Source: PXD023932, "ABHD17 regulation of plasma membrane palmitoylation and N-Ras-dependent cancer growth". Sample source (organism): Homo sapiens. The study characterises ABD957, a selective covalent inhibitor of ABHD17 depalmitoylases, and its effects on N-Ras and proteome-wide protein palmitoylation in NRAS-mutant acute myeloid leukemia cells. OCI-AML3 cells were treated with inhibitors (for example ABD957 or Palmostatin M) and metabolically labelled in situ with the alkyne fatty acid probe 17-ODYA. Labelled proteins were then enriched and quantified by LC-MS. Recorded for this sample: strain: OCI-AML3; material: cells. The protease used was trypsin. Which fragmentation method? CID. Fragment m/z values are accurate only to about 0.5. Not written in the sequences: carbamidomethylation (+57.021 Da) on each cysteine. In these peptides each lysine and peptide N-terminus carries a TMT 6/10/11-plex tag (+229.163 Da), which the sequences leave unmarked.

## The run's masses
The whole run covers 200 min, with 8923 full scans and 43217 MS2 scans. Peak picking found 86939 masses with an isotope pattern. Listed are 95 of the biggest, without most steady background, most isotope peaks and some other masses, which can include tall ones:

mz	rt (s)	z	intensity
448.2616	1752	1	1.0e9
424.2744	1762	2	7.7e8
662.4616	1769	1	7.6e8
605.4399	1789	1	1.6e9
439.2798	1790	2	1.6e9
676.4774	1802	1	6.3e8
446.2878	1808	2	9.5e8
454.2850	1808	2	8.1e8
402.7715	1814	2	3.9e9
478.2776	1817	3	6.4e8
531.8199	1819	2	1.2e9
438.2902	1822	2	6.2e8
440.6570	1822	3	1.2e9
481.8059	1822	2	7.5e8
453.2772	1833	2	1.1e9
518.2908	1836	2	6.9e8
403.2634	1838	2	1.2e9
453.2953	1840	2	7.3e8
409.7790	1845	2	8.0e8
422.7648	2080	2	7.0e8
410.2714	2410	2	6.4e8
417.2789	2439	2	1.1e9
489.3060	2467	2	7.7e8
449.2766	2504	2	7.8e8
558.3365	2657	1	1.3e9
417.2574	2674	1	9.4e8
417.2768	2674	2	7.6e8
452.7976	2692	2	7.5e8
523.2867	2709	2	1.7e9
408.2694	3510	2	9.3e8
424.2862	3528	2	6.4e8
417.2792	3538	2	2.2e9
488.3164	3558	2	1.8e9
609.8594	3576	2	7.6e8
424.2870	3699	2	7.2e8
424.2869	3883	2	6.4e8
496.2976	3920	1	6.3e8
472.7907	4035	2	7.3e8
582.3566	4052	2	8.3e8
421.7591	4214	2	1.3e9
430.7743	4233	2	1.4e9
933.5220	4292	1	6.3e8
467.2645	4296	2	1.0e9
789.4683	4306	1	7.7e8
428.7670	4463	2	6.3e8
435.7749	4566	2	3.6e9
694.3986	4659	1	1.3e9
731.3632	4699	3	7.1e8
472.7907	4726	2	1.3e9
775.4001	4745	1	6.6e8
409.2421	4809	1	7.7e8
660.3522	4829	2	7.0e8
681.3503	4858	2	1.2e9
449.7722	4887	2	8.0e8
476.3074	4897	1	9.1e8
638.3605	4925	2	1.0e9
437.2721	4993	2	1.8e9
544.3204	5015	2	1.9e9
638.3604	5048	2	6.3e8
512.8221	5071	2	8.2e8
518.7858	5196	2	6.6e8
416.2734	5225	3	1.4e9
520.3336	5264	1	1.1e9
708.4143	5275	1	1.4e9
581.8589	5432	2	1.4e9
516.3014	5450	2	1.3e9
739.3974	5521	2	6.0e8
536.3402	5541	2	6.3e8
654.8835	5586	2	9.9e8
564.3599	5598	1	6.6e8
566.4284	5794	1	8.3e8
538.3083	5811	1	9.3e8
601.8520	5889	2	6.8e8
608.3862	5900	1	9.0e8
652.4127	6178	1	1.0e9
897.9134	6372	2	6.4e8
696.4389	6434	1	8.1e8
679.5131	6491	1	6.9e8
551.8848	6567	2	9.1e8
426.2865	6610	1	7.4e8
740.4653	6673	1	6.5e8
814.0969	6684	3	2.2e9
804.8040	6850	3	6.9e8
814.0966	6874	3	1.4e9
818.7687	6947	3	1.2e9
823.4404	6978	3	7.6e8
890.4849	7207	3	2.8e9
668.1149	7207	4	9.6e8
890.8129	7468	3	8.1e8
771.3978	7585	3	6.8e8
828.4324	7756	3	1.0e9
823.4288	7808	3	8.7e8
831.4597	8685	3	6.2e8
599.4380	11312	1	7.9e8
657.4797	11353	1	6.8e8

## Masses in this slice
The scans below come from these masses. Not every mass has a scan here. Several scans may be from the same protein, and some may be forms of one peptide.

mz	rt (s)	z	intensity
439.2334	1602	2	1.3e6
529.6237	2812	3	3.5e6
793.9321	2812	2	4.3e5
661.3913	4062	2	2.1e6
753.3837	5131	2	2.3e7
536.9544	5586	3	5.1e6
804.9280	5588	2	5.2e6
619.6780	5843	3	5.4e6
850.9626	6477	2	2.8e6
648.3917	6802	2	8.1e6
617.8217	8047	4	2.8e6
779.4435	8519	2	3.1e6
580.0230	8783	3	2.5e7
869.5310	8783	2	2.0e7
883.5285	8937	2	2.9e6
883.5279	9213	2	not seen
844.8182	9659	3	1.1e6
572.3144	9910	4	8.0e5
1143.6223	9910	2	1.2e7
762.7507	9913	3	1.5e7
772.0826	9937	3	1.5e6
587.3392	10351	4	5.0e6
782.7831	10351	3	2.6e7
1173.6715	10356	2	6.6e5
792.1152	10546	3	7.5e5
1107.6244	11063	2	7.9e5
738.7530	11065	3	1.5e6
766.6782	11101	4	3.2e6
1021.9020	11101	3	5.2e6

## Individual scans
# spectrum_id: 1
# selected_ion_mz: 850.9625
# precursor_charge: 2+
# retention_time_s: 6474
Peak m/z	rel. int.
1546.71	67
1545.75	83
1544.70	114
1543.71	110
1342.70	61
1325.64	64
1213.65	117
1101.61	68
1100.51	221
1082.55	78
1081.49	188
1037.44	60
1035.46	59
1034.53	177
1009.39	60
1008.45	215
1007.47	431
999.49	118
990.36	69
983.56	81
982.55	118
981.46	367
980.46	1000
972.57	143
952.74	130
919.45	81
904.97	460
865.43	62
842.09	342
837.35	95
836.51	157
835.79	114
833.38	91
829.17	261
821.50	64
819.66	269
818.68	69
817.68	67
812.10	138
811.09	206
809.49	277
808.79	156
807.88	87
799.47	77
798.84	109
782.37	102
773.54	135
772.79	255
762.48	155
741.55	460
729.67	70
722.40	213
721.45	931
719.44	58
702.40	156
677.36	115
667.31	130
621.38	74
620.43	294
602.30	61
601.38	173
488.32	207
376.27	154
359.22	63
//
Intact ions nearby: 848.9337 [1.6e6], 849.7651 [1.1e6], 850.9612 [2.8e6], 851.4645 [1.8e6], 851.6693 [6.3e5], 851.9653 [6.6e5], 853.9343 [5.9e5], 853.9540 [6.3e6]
Shortlist:
1. EEITYDTPFK (confidence 99%)
Fragment ions: {"376.27": "y1", "488.32": "b2", "601.38": "b3", "620.43": "y3", "621.38": "y3 M+1", "702.40": "b4", "721.45": "y4", "722.40": "y4 M+1", "836.51": "y5", "837.35": "y5 M+1", "842.09": "precursor-H2O^2+", "865.43": "b5", "980.46": "b6", "981.46": "b6 M+1", "999.49": "y6", "1081.49": "b7", "1100.51": "y7", "1101.61": "y7 M+1", "1213.65": "y8", "1325.64": "b9", "1342.70": "y9"}

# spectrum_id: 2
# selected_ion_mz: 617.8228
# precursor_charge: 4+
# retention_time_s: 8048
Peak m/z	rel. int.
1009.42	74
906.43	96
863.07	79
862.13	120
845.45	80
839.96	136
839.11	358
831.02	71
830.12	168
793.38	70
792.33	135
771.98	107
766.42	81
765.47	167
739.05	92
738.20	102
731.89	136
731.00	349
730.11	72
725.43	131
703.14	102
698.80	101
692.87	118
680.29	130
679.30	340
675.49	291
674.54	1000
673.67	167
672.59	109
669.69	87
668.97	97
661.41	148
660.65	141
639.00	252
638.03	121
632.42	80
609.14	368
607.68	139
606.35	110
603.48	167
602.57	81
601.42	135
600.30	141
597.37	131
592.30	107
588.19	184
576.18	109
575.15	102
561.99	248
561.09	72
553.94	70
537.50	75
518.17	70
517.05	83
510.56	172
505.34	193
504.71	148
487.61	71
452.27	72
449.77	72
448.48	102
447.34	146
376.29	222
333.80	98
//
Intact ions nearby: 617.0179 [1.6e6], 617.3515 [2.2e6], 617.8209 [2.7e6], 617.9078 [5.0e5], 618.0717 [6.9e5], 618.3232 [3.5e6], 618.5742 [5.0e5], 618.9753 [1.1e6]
Shortlist:
1. AVEHLDDLPGALSELSDLHAH (confidence 99%)
Fragment ions: {"333.80": "b4^2+", "449.77": "y13^3+", "592.30": "y5", "639.00": "b10^2+", "674.54": "b11^2+", "679.30": "y6", "680.29": "y6 M+1", "792.33": "y7", "793.38": "y7 M+1", "830.12": "b14-H2O^2+", "839.11": "b14^2+", "845.45": "y16^2+", "1009.42": "b7"}

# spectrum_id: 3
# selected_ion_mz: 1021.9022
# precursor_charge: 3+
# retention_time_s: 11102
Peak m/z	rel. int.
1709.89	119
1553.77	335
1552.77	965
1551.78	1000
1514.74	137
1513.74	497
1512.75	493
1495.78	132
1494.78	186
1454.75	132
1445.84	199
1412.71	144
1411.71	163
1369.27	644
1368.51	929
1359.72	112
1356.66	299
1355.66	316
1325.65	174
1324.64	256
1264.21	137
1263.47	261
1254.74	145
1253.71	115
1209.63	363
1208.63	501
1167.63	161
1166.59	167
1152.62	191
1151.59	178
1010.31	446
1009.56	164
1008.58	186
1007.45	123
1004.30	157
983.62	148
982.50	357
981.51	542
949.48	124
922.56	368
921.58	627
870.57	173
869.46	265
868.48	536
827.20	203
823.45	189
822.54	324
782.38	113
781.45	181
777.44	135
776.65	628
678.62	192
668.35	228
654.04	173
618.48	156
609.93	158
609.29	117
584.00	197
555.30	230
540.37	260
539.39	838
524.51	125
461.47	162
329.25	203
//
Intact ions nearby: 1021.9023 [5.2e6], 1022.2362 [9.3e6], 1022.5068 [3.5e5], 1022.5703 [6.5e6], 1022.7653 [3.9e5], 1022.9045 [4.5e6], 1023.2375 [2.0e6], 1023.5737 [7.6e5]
Shortlist:
1. VPIPWVSGTSASTPVFGGILSLINEHR (confidence 99%)
Fragment ions: {"329.25": "b1", "461.47": "b6^2+", "539.39": "b3", "540.37": "b3 M+1", "555.30": "y4", "584.00": "b9^2+", "668.35": "y5", "678.62": "y12^2+", "776.65": "y14^2+", "781.45": "y6", "782.38": "y6 M+1", "822.54": "b5", "823.45": "b5 M+1", "827.20": "y15^2+", "868.48": "y7", "869.46": "y7 M+1", "921.58": "b6", "922.56": "b6 M+1", "949.48": "y18^2+", "981.51": "y8", "982.50": "y8 M+1", "1008.58": "b7", "1151.59": "y10", "1166.59": "b9", "1208.63": "y11", "1209.63": "y11 M+1", "1253.71": "b10", "1263.47": "y24^2+", "1324.64": "b11", "1325.65": "b11 M+1", "1355.66": "y12", "1356.66": "y12 M+1", "1359.72": "y26-NH3^2+ or y26-H2O^2+", "1368.51": "y26^2+", "1411.71": "b12", "1412.71": "b12 M+1", "1454.75": "y13", "1494.78": "b13-H2O", "1495.78": "b13-H2O M+1", "1512.75": "b13", "1513.74": "b13 M+1", "1551.78": "y14", "1552.77": "y14 M+1"}

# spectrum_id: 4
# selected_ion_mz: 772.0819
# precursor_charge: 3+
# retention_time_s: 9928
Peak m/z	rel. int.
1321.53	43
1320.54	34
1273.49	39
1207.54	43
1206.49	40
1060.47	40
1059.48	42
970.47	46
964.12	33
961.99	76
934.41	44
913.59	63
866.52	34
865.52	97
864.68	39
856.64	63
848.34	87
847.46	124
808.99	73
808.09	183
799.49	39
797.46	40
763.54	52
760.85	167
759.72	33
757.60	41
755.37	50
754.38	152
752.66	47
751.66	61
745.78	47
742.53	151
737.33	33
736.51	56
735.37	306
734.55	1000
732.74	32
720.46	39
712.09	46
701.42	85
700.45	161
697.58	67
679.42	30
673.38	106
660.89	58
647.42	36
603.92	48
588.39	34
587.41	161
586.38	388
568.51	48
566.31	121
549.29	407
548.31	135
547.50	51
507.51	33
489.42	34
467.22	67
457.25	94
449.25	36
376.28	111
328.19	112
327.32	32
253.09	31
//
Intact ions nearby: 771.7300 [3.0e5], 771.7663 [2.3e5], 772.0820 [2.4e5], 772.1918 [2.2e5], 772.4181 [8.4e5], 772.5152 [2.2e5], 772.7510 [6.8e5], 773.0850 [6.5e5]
Shortlist:
1. QVPNES[Formyl]FFNFFNPLK (confidence 85%)
2. something else (confidence 15%)
Fragment ions: {"376.28": "y1", "457.25": "b2", "489.42": "y2", "586.38": "y3", "587.41": "y3 M+1", "603.92": "b8^2+", "660.89": "b9^2+", "700.45": "y4", "701.42": "y4 M+1", "734.55": "b10^2+", "797.46": "b5", "808.09": "b11^2+", "847.46": "y5", "848.34": "y5 M+1", "913.59": "b13^2+", "1059.48": "b7", "1206.49": "b8", "1320.54": "b9"}

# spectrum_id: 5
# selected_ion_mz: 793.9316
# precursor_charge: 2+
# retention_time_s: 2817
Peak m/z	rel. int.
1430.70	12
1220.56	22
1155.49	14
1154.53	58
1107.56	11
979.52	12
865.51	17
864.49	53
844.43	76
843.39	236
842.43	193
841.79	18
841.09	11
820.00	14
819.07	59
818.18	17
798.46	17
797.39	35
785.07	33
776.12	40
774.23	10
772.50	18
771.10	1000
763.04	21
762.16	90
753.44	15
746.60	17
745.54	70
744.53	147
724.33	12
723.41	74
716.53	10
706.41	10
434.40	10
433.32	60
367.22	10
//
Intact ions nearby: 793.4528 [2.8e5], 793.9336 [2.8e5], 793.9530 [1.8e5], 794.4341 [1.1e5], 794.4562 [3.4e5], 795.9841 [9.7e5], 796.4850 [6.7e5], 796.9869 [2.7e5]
Shortlist:
1. HLQDASGTDGK (confidence 90%)
Fragment ions: {"367.22": "b1", "433.32": "y2", "434.40": "y2 M+1", "723.41": "b4", "724.33": "b4 M+1", "785.07": "precursor-H2O^2+", "1154.53": "b9", "1155.49": "b9 M+1", "1220.56": "y10"}

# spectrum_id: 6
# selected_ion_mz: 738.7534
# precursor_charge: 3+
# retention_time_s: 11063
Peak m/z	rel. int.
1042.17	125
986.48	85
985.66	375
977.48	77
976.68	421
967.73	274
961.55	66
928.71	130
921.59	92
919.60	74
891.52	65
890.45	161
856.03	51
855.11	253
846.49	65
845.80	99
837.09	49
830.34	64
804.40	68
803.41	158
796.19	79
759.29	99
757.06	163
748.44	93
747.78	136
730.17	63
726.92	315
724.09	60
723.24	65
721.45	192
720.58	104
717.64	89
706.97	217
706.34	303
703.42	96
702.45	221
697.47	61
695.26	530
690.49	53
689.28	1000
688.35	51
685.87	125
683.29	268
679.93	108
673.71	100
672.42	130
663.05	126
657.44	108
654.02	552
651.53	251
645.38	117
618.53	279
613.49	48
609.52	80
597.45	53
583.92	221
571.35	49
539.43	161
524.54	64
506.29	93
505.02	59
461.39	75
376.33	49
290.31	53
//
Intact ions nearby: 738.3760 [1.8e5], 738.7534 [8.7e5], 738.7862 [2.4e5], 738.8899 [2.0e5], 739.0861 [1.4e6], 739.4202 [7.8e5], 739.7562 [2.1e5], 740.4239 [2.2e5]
Relative to scan 3, the neutral mass is about 849.45 Da lighter. Recurring here: that scan's b3 and b6. Shifted by that mass: that scan's y12 to 506.29 (y5 here), y14 to 702.45 (y7 here).
Shortlist:
1. VPIPWVSGTSASTPVFGGIL (confidence 90%)
Fragment ions: {"506.29": "y5", "539.43": "b3", "618.53": "b10-H2O^2+ or b4-H2O", "654.02": "b11-H2O^2+", "663.05": "b11^2+", "702.45": "y7", "703.42": "y7 M+1", "706.34": "b12^2+", "757.06": "b13^2+", "803.41": "y8", "855.11": "b15^2+", "890.45": "y9", "891.52": "y9 M+1", "919.60": "b16-H2O^2+", "921.59": "b6", "928.71": "b16^2+", "961.55": "y10", "976.68": "b18-H2O^2+", "985.66": "b18^2+", "1042.17": "b19^2+"}

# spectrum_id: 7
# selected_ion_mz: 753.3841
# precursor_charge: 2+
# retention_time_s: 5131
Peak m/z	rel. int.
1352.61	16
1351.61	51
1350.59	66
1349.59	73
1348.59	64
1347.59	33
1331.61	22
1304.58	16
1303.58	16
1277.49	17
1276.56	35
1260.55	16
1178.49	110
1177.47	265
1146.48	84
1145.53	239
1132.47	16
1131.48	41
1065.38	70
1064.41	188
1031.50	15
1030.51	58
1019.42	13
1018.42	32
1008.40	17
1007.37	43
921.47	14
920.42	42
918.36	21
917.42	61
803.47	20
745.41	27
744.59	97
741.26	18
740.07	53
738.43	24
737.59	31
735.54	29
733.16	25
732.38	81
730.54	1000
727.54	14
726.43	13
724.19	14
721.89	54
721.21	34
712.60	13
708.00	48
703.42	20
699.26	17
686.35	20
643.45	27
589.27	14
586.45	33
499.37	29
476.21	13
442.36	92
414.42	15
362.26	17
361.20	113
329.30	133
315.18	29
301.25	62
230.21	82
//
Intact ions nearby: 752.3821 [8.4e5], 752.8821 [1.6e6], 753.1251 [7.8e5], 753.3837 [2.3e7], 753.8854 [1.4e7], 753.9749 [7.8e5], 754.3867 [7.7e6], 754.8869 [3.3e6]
Shortlist:
1. VLGSDTNCSAPR (confidence 90%)
Fragment ions: {"301.25": "a1", "329.30": "b1", "442.36": "b2", "499.37": "b3", "586.45": "b4", "744.59": "precursor-H2O^2+", "920.42": "y8", "921.47": "y8 M+1", "1007.37": "y9", "1008.40": "y9 M+1", "1064.41": "y10", "1065.38": "y10 M+1", "1145.53": "b9-H2O", "1177.47": "y11", "1178.49": "y11 M+1", "1331.61": "b11"}

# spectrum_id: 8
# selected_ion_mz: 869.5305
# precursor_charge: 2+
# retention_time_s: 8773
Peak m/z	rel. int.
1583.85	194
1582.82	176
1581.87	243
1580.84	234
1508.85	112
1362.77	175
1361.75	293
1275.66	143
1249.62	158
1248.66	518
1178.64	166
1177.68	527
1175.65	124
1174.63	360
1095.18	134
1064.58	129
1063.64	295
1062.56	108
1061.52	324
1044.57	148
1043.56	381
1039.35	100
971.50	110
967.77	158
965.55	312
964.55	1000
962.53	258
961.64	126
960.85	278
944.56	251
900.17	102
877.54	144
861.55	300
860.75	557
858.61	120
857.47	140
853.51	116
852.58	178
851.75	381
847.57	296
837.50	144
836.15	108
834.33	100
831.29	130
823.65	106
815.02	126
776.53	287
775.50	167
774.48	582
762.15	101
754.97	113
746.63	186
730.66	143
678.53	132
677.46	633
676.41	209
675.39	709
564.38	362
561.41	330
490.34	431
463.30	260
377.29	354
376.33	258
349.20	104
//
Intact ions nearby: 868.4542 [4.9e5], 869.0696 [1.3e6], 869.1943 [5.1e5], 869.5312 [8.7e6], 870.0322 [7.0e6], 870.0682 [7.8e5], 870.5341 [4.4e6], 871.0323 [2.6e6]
Shortlist:
1. FLANVSTVLTSK (confidence 99%)
Fragment ions: {"349.20": "a1", "376.33": "y1", "377.29": "b1", "463.30": "y2", "490.34": "b2", "561.41": "b3", "564.38": "y3", "675.39": "b4", "676.41": "b4 M+1", "677.46": "y4", "678.53": "y4 M+1", "774.48": "b5", "775.50": "b5 M+1", "776.53": "y5", "860.75": "precursor-H2O^2+", "877.54": "y6", "944.56": "b7-H2O", "962.53": "b7", "964.55": "y7", "965.55": "y7 M+1", "1043.56": "b8-H2O", "1061.52": "b8", "1062.56": "b8 M+1", "1063.64": "y8", "1064.58": "y8 M+1", "1174.63": "b9", "1175.65": "b9 M+1", "1177.68": "y9", "1178.64": "y9 M+1", "1248.66": "y10", "1249.62": "y10 M+1", "1275.66": "b10", "1361.75": "y11"}

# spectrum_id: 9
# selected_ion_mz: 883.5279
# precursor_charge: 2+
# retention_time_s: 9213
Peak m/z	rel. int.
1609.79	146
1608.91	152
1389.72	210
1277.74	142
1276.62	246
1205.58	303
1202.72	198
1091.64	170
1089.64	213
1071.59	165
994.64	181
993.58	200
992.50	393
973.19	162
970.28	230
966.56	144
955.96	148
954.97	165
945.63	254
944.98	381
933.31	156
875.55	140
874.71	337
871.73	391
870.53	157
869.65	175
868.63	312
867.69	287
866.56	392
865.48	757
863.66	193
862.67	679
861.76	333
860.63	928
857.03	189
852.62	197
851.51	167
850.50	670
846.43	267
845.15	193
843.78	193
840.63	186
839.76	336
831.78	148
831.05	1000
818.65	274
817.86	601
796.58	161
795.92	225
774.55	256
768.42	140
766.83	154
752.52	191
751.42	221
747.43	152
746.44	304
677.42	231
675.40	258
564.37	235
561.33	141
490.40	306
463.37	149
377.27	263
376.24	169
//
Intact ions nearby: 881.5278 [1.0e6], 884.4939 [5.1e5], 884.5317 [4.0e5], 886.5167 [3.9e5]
Against scan 8, the neutral mass is about 27.99 Da heavier. Recurring here: scan 8's b2, b3, b4, b5, y1, y2, y3 and y4. Moved by the same mass: scan 8's b8 to 1089.64, b9 to 1202.72, y7 to 992.50, y8 to 1091.64, y9 to 1205.58.
Shortlist:
1. FLANVST[Formyl]VLTSK (confidence 65%)
2. FLANVS[Formyl]TVLTSK (confidence 20%)
3. something else (confidence 15%)
Fragment ions for the first candidate: {"376.24": "y1", "377.27": "b1", "463.37": "y2", "490.40": "b2", "561.33": "b3", "564.37": "y3", "675.40": "b4", "677.42": "y4", "746.44": "a5", "774.55": "b5", "874.71": "precursor-H2O^2+", "992.50": "y7", "993.58": "y7 M+1", "1071.59": "b8-H2O", "1089.64": "b8", "1091.64": "y8", "1202.72": "b9", "1205.58": "y9", "1276.62": "y10", "1277.74": "y10 M+1", "1389.72": "y11"}

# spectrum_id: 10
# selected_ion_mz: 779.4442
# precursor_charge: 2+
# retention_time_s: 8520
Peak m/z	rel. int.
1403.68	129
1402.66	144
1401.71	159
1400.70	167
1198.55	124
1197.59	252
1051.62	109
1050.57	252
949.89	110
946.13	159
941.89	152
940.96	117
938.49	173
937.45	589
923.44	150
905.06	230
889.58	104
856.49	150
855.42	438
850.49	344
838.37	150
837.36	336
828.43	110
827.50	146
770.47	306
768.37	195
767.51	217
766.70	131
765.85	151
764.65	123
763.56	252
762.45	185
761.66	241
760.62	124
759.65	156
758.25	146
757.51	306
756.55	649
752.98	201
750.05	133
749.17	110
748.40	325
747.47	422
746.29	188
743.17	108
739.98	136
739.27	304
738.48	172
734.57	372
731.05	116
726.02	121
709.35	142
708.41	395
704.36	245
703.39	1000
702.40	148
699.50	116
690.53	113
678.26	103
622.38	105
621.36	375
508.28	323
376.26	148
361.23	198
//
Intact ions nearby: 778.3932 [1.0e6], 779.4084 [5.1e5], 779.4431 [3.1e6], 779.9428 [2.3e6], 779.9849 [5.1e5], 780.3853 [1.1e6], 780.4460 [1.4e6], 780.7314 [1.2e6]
Shortlist:
1. MFLSFPTT[Formyl]K (confidence 45%)
2. MFLSFPT[Formyl]TK (confidence 45%)
Fragment ions for the first candidate: {"361.23": "b1", "376.26": "y1", "508.28": "b2", "621.36": "b3", "622.38": "b3 M+1", "703.39": "y4", "704.36": "y4 M+1", "708.41": "b4", "709.35": "b4 M+1", "770.47": "precursor-H2O^2+", "827.50": "a5", "837.36": "b5-H2O", "838.37": "b5-H2O M+1", "850.49": "y5", "855.42": "b5", "856.49": "b5 M+1", "937.45": "y6", "938.49": "y6 M+1", "1050.57": "y7", "1051.62": "y7 M+1", "1197.59": "y8", "1198.55": "y8 M+1"}

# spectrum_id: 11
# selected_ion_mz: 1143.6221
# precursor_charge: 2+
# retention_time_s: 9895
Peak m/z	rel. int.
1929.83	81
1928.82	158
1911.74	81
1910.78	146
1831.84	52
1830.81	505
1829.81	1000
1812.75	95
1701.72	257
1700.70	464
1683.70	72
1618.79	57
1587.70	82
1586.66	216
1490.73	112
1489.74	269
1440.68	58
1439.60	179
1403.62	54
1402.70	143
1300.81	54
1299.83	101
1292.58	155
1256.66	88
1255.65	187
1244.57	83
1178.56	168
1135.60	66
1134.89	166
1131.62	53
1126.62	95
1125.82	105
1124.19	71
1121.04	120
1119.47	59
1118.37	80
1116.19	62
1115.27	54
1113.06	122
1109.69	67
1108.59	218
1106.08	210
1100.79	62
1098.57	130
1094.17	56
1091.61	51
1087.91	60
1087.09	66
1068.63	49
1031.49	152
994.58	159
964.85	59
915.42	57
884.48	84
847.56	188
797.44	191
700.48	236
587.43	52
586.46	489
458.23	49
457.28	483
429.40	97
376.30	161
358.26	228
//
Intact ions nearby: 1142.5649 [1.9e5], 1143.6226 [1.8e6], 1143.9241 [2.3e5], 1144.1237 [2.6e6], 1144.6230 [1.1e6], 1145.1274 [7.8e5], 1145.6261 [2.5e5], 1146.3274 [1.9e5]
Relative to scan 4, the neutral mass is about 27.99 Da lighter. Recurring here: scan 4's b2, b5, y1, y3, y4 and y5. Shifted by that mass: scan 4's b7 to 1031.49, b8 to 1178.56, b9 to 1292.58.
Shortlist:
1. QVPNESFFNFFNPLK (confidence 99%)
Fragment ions: {"358.26": "b1", "376.30": "y1", "429.40": "a2", "457.28": "b2", "458.23": "b2 M+1", "586.46": "y3", "587.43": "y3 M+1", "700.48": "y4", "797.44": "b5", "847.56": "y5", "884.48": "b6", "915.42": "y13^2+", "964.85": "y14^2+", "994.58": "y6", "1031.49": "b7", "1091.61": "y7-NH3", "1108.59": "y7", "1109.69": "y7 M+1", "1134.89": "precursor-H2O^2+", "1178.56": "b8", "1255.65": "y8", "1256.66": "y8 M+1", "1292.58": "b9", "1402.70": "y9", "1403.62": "y9 M+1", "1439.60": "b10", "1440.68": "b10 M+1", "1489.74": "y10", "1490.73": "y10 M+1", "1586.66": "b11", "1587.70": "b11 M+1", "1618.79": "y11", "1683.70": "b12-NH3", "1700.70": "b12", "1701.72": "b12 M+1", "1812.75": "y13-NH3", "1829.81": "y13", "1830.81": "y13 M+1", "1910.78": "b14", "1911.74": "b14 M+1", "1928.82": "y14", "1929.83": "y14 M+1"}

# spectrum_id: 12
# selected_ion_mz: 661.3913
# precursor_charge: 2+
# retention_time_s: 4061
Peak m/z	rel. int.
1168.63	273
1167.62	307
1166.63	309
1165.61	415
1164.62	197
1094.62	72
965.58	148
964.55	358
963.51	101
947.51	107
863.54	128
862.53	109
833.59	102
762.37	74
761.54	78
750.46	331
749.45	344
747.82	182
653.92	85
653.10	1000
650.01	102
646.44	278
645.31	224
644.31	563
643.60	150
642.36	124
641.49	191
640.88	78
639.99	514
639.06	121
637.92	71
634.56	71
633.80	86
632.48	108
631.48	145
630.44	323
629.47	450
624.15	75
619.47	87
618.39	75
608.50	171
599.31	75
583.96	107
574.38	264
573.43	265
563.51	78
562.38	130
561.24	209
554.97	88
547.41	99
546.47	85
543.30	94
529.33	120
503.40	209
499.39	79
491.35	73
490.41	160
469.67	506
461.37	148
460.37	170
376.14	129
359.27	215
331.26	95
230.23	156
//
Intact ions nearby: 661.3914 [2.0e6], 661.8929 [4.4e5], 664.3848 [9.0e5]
Shortlist:
1. ETISTANK (confidence 99%)
Fragment ions: {"331.26": "a1", "359.27": "b1", "460.37": "b2", "490.41": "y2", "543.30": "y3-H2O", "573.43": "b3", "749.45": "y5", "761.54": "b5", "862.53": "y6", "963.51": "y7"}

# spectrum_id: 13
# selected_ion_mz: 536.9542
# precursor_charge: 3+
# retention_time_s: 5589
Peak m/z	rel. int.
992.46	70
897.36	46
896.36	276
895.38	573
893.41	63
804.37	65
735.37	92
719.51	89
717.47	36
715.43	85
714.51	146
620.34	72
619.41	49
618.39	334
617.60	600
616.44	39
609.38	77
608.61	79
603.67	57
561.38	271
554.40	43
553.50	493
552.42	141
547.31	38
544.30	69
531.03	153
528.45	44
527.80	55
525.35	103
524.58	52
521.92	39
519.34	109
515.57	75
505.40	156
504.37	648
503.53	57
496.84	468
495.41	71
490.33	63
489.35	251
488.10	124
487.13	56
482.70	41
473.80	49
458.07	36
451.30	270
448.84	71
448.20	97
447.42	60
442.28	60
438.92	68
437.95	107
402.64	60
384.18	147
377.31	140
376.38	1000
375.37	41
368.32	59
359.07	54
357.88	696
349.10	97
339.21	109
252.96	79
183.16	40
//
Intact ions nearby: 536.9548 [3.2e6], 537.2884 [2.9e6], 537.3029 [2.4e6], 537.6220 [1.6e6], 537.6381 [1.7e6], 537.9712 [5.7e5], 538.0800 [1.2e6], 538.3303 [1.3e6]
Shortlist:
1. DFQDCPLQK (confidence 99%)
Fragment ions: {"357.88": "y4^2+", "368.32": "b4^2+", "376.38": "y1", "377.31": "y1 M+1", "437.95": "y5^2+", "448.20": "b5^2+", "495.41": "y6^2+", "496.84": "b6^2+", "504.37": "y2", "505.40": "y2 M+1", "531.03": "precursor-H2O^3+", "544.30": "b7-H2O^2+", "553.50": "b7^2+", "617.60": "y3 or b8^2+", "620.34": "b3", "714.51": "y4", "715.43": "y4 M+1", "735.37": "b4", "895.38": "b5", "896.36": "b5 M+1", "992.46": "b6"}

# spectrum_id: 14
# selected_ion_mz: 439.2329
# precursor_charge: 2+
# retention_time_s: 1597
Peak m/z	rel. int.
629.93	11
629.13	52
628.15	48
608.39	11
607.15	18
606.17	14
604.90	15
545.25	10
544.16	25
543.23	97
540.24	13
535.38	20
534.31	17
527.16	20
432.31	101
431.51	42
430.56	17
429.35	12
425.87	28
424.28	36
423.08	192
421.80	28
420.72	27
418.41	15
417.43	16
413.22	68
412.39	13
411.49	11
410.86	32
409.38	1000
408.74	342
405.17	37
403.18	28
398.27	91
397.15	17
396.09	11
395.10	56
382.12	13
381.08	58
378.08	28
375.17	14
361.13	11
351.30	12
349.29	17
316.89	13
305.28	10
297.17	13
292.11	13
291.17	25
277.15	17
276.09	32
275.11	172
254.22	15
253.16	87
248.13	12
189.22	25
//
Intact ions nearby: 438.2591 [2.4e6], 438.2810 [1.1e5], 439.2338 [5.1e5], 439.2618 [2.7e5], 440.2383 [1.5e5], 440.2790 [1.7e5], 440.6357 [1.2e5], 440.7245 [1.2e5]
Shortlist: no reliable match

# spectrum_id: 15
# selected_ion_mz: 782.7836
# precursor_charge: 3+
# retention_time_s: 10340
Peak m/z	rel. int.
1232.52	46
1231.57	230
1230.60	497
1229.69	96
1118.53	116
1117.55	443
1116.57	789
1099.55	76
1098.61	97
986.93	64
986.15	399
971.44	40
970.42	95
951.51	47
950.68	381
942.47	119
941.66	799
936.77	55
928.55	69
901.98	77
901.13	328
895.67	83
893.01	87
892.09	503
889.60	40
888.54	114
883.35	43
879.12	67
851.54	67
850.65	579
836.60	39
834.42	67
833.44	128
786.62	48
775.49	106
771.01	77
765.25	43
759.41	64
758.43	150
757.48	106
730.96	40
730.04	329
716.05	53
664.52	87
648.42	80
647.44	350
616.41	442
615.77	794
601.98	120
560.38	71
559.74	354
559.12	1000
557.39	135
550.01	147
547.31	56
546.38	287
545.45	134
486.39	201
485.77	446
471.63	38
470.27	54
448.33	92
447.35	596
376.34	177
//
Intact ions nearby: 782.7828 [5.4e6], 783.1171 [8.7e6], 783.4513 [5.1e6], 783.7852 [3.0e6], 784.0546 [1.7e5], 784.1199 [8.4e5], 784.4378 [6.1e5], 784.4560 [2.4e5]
Shortlist:
1. VLDFEHFLPMLQTVAK (confidence 99%)
Fragment ions: {"376.34": "y1", "447.35": "y2", "448.33": "y2 M+1", "485.77": "b6^2+", "546.38": "y3", "547.31": "y3 M+1", "550.01": "y8-H2O^2+", "557.39": "b3", "559.12": "y8^2+", "615.77": "b8^2+ or y9^2+", "647.44": "y4", "648.42": "y4 M+1", "664.52": "b9^2+", "730.04": "b10^2+", "757.48": "y11^2+ or y5-H2O", "758.43": "y5-NH3", "759.41": "y5-NH3 M+1", "775.49": "y5", "786.62": "b11^2+", "833.44": "b5", "834.42": "b5 M+1", "850.65": "b12^2+", "888.54": "y6", "889.60": "y6 M+1", "892.09": "b13-H2O^2+", "895.67": "y13^2+", "901.13": "b13^2+", "941.66": "b14-H2O^2+", "950.68": "b14^2+", "970.42": "b6", "971.44": "b6 M+1", "986.15": "b15^2+", "1098.61": "y8-H2O", "1116.57": "y8", "1229.69": "y9", "1230.60": "b8", "1231.57": "b8 M+1"}

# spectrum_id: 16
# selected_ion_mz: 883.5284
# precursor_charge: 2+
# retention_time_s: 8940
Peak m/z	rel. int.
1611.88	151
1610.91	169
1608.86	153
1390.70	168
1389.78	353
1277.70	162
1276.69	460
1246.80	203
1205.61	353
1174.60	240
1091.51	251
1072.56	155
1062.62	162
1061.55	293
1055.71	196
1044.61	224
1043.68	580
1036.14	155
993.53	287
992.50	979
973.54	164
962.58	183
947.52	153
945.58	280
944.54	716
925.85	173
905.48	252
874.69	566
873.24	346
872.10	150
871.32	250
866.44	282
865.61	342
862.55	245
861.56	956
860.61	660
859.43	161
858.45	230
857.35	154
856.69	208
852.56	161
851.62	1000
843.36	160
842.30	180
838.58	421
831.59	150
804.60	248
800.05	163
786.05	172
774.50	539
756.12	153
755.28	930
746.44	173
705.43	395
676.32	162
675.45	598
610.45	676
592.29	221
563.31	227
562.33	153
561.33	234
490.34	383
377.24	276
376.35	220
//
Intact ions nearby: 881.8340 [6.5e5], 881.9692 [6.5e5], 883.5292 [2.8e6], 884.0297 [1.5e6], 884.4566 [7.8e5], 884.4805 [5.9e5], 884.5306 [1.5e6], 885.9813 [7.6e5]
Shortlist:
1. FLANVSTVLT[Formyl]SK (confidence 45%)
2. FLANVSTVLTS[Formyl]K (confidence 45%)
Fragment ions for the first candidate: {"376.35": "y1", "377.24": "b1", "490.34": "b2", "561.33": "b3", "592.29": "y3", "675.45": "b4", "676.32": "b4 M+1", "705.43": "y4", "746.44": "a5", "774.50": "b5", "804.60": "y5", "861.56": "b6", "862.55": "b6 M+1", "874.69": "precursor-H2O^2+", "905.48": "y6", "944.54": "b7-H2O", "945.58": "b7-H2O M+1", "962.58": "b7", "992.50": "y7", "993.53": "y7 M+1", "1043.68": "b8-H2O", "1061.55": "b8", "1062.62": "b8 M+1", "1091.51": "y8", "1174.60": "b9", "1205.61": "y9", "1276.69": "y10", "1277.70": "y10 M+1", "1389.78": "y11"}

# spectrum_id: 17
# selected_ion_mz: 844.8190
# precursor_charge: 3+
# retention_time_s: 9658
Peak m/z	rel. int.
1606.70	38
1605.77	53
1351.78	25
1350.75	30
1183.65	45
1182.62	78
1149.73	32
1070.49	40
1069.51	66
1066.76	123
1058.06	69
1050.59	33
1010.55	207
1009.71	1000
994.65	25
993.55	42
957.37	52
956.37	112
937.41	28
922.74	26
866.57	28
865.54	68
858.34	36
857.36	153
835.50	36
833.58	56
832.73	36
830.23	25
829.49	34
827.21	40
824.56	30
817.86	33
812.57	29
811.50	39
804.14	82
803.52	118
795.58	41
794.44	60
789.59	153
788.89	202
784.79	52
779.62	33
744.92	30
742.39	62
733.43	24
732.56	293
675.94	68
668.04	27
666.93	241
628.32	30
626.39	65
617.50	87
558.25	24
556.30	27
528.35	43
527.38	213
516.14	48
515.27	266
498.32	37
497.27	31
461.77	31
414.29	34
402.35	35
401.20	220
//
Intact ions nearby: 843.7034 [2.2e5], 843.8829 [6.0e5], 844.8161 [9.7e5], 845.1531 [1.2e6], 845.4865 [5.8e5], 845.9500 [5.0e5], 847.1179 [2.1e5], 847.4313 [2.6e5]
Shortlist:
1. IAIPGLAGAGNSVLLVS[Formyl]NLNPER (confidence 85%)
2. something else (confidence 15%)
Fragment ions: {"401.20": "y3", "402.35": "y3 M+1", "414.29": "b2", "515.27": "y4", "516.14": "y4 M+1", "527.38": "b3", "528.35": "b3 M+1", "617.50": "b12-H2O^2+", "626.39": "b12^2+", "628.32": "y5", "666.93": "b13-H2O^2+", "732.56": "b14^2+", "742.39": "y6", "788.89": "b15^2+", "794.44": "b6", "829.49": "b16-H2O^2+", "857.36": "y7", "858.34": "y7 M+1", "865.54": "b7", "866.57": "b7 M+1", "956.37": "y8", "957.37": "y8 M+1", "993.55": "b9", "994.65": "b9 M+1", "1009.71": "b19^2+", "1050.59": "b10", "1066.76": "b20^2+", "1069.51": "y9", "1070.49": "y9 M+1", "1182.62": "y10", "1183.65": "y10 M+1", "1350.75": "b13", "1351.78": "b13 M+1"}

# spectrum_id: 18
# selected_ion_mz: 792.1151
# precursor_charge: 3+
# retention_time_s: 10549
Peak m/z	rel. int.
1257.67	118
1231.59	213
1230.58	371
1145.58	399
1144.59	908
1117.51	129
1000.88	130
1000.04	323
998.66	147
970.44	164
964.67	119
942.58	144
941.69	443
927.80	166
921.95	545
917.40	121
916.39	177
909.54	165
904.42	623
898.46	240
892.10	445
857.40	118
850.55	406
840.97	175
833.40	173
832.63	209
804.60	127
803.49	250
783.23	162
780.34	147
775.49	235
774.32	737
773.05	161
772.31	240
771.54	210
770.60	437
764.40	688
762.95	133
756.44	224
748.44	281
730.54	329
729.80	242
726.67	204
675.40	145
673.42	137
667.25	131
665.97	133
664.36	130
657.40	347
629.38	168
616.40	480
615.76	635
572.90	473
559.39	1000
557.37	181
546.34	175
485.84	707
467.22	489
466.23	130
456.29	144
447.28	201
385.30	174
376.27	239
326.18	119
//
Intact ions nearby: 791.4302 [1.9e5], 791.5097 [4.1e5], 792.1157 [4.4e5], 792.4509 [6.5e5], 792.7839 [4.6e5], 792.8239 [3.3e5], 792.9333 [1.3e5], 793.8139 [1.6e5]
Compared with scan 15, this peptide measures about 27.99 Da heavier. Shared peaks include that scan's b6^2+, b8, b9^2+, b10^2+, b12^2+, y1, y2 and y3. Moved by the same mass, divided by the ion's charge: that scan's b14^2+ to 964.67, b15^2+ to 1000.04, y4 to 675.40, y5 to 803.49, y6 to 916.39.
Shortlist:
1. VLDFEHFLPMLQT[Formyl]VAK (confidence 90%)
Fragment ions: {"376.27": "y1", "447.28": "y2", "485.84": "b6^2+", "546.34": "y3", "557.37": "b3", "559.39": "b7^2+", "572.90": "y8^2+", "615.76": "b8^2+", "629.38": "y9^2+", "664.36": "b9^2+", "675.40": "y4", "729.80": "b10^2+", "803.49": "y5", "804.60": "y5 M+1", "850.55": "b12^2+", "898.46": "y6-H2O", "909.54": "y13^2+", "916.39": "y6", "917.40": "y6 M+1", "964.67": "b14^2+", "970.44": "b6", "1000.04": "b15^2+", "1117.51": "b7", "1144.59": "y8", "1145.58": "y8 M+1", "1230.58": "b8", "1231.59": "b8 M+1", "1257.67": "y9"}

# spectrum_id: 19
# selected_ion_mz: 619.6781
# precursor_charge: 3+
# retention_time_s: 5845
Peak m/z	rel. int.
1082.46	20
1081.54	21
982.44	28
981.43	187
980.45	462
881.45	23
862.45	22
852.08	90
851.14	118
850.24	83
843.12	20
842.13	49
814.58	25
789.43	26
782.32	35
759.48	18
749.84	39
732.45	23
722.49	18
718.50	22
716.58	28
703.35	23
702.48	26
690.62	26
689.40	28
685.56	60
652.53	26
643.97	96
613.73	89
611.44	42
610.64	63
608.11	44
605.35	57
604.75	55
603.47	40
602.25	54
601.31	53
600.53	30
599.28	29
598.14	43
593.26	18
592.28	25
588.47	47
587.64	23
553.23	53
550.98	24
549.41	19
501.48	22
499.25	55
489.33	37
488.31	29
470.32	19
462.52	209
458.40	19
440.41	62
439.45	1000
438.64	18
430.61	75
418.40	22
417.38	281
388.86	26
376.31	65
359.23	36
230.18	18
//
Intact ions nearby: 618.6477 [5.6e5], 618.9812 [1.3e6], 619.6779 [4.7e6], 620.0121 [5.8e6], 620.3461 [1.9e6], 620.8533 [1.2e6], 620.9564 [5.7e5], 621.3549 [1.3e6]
Relative to scan 1, the neutral mass is about 156.10 Da heavier. The peaks in common include scan 1's b2, b3, b4, b6 and b7.
Shortlist:
1. EEITYDTPFKR (confidence 98%)
Fragment ions: {"359.23": "b1", "439.45": "y5^2+", "488.31": "b2", "601.31": "b3", "613.73": "precursor-H2O^3+", "685.56": "y9^2+", "702.48": "b4", "842.13": "b10^2+", "980.45": "b6", "981.43": "b6 M+1", "1081.54": "b7"}

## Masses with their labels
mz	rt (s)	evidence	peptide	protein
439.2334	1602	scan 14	no label	-
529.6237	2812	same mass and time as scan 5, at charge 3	HLQDASGTDGK	GPR108
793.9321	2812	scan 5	HLQDASGTDGK	GPR108
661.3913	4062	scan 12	ETISTANK	SPC25
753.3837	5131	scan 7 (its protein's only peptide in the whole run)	VLGSDTNCSAPR	PNMA3 (rests on one peptide)
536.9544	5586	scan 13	DFQDCPLQK	GPR108
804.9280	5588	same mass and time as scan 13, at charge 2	DFQDCPLQK	GPR108
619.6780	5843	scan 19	EEITYDTPFKR	LGALS8 (or a close relative)
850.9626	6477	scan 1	EEITYDTPFK	LGALS8 (or a close relative)
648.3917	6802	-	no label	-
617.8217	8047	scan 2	AVEHLDDLPGALSELSDLHAH	HBA of Bos taurus (or a close relative), a contaminant
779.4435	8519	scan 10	MFLSFPTT[Formyl]K (site uncertain)	HBA of Bos taurus (or a close relative), a contaminant
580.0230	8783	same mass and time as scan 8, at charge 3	FLANVSTVLTSK	HBA of Bos taurus (or a close relative), a contaminant
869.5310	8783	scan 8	FLANVSTVLTSK	HBA of Bos taurus (or a close relative), a contaminant
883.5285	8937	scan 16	FLANVSTVLT[Formyl]SK (site uncertain)	HBA of Bos taurus (or a close relative), a contaminant
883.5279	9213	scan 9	FLANVST[Formyl]VLTSK (site uncertain)	HBA of Bos taurus (or a close relative), a contaminant
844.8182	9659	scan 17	IAIPGLAGAGNSVLLVS[Formyl]NLNPER	PTBP1
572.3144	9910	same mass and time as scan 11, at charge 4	QVPNESFFNFFNPLK	NAP1L4
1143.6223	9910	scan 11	QVPNESFFNFFNPLK	NAP1L4
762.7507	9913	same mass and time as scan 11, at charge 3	QVPNESFFNFFNPLK	NAP1L4
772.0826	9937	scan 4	QVPNES[Formyl]FFNFFNPLK	NAP1L4
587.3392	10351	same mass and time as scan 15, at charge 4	VLDFEHFLPMLQTVAK	MYL6
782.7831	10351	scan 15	VLDFEHFLPMLQTVAK	MYL6
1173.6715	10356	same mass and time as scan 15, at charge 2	VLDFEHFLPMLQTVAK	MYL6
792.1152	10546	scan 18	VLDFEHFLPMLQT[Formyl]VAK	MYL6
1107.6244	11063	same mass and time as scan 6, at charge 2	VPIPWVSGTSASTPVFGGIL	TPP1
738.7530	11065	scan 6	VPIPWVSGTSASTPVFGGIL	TPP1
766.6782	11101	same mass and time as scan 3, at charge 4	VPIPWVSGTSASTPVFGGILSLINEHR	TPP1
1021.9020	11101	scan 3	VPIPWVSGTSASTPVFGGILSLINEHR	TPP1

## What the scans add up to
- Scans 1 and 19: 2 peptides of Isoform 2 of Galectin-8 (LGALS8, O00214-2). These scans cover residues 89-99 of its 359 residues. Each could also come from a close relative.
- Scans 2, 8, 9, 10 and 16: 3 peptides of Hemoglobin subunit alpha (HBA, P01966, Bos taurus), a common contaminant. These scans cover residues 33-41, 70-90 and 129-140 of its 142 residues.
- Scans 3 and 6: 2 peptides of Tripeptidyl-peptidase 1 (TPP1, O14773). These scans cover residues 466-492 of its 563 residues.
- Scans 5 and 13: 2 peptides of Protein GPR108 (GPR108, Q9NPR9). These scans cover residues 100-108 and 423-433 of its 543 residues.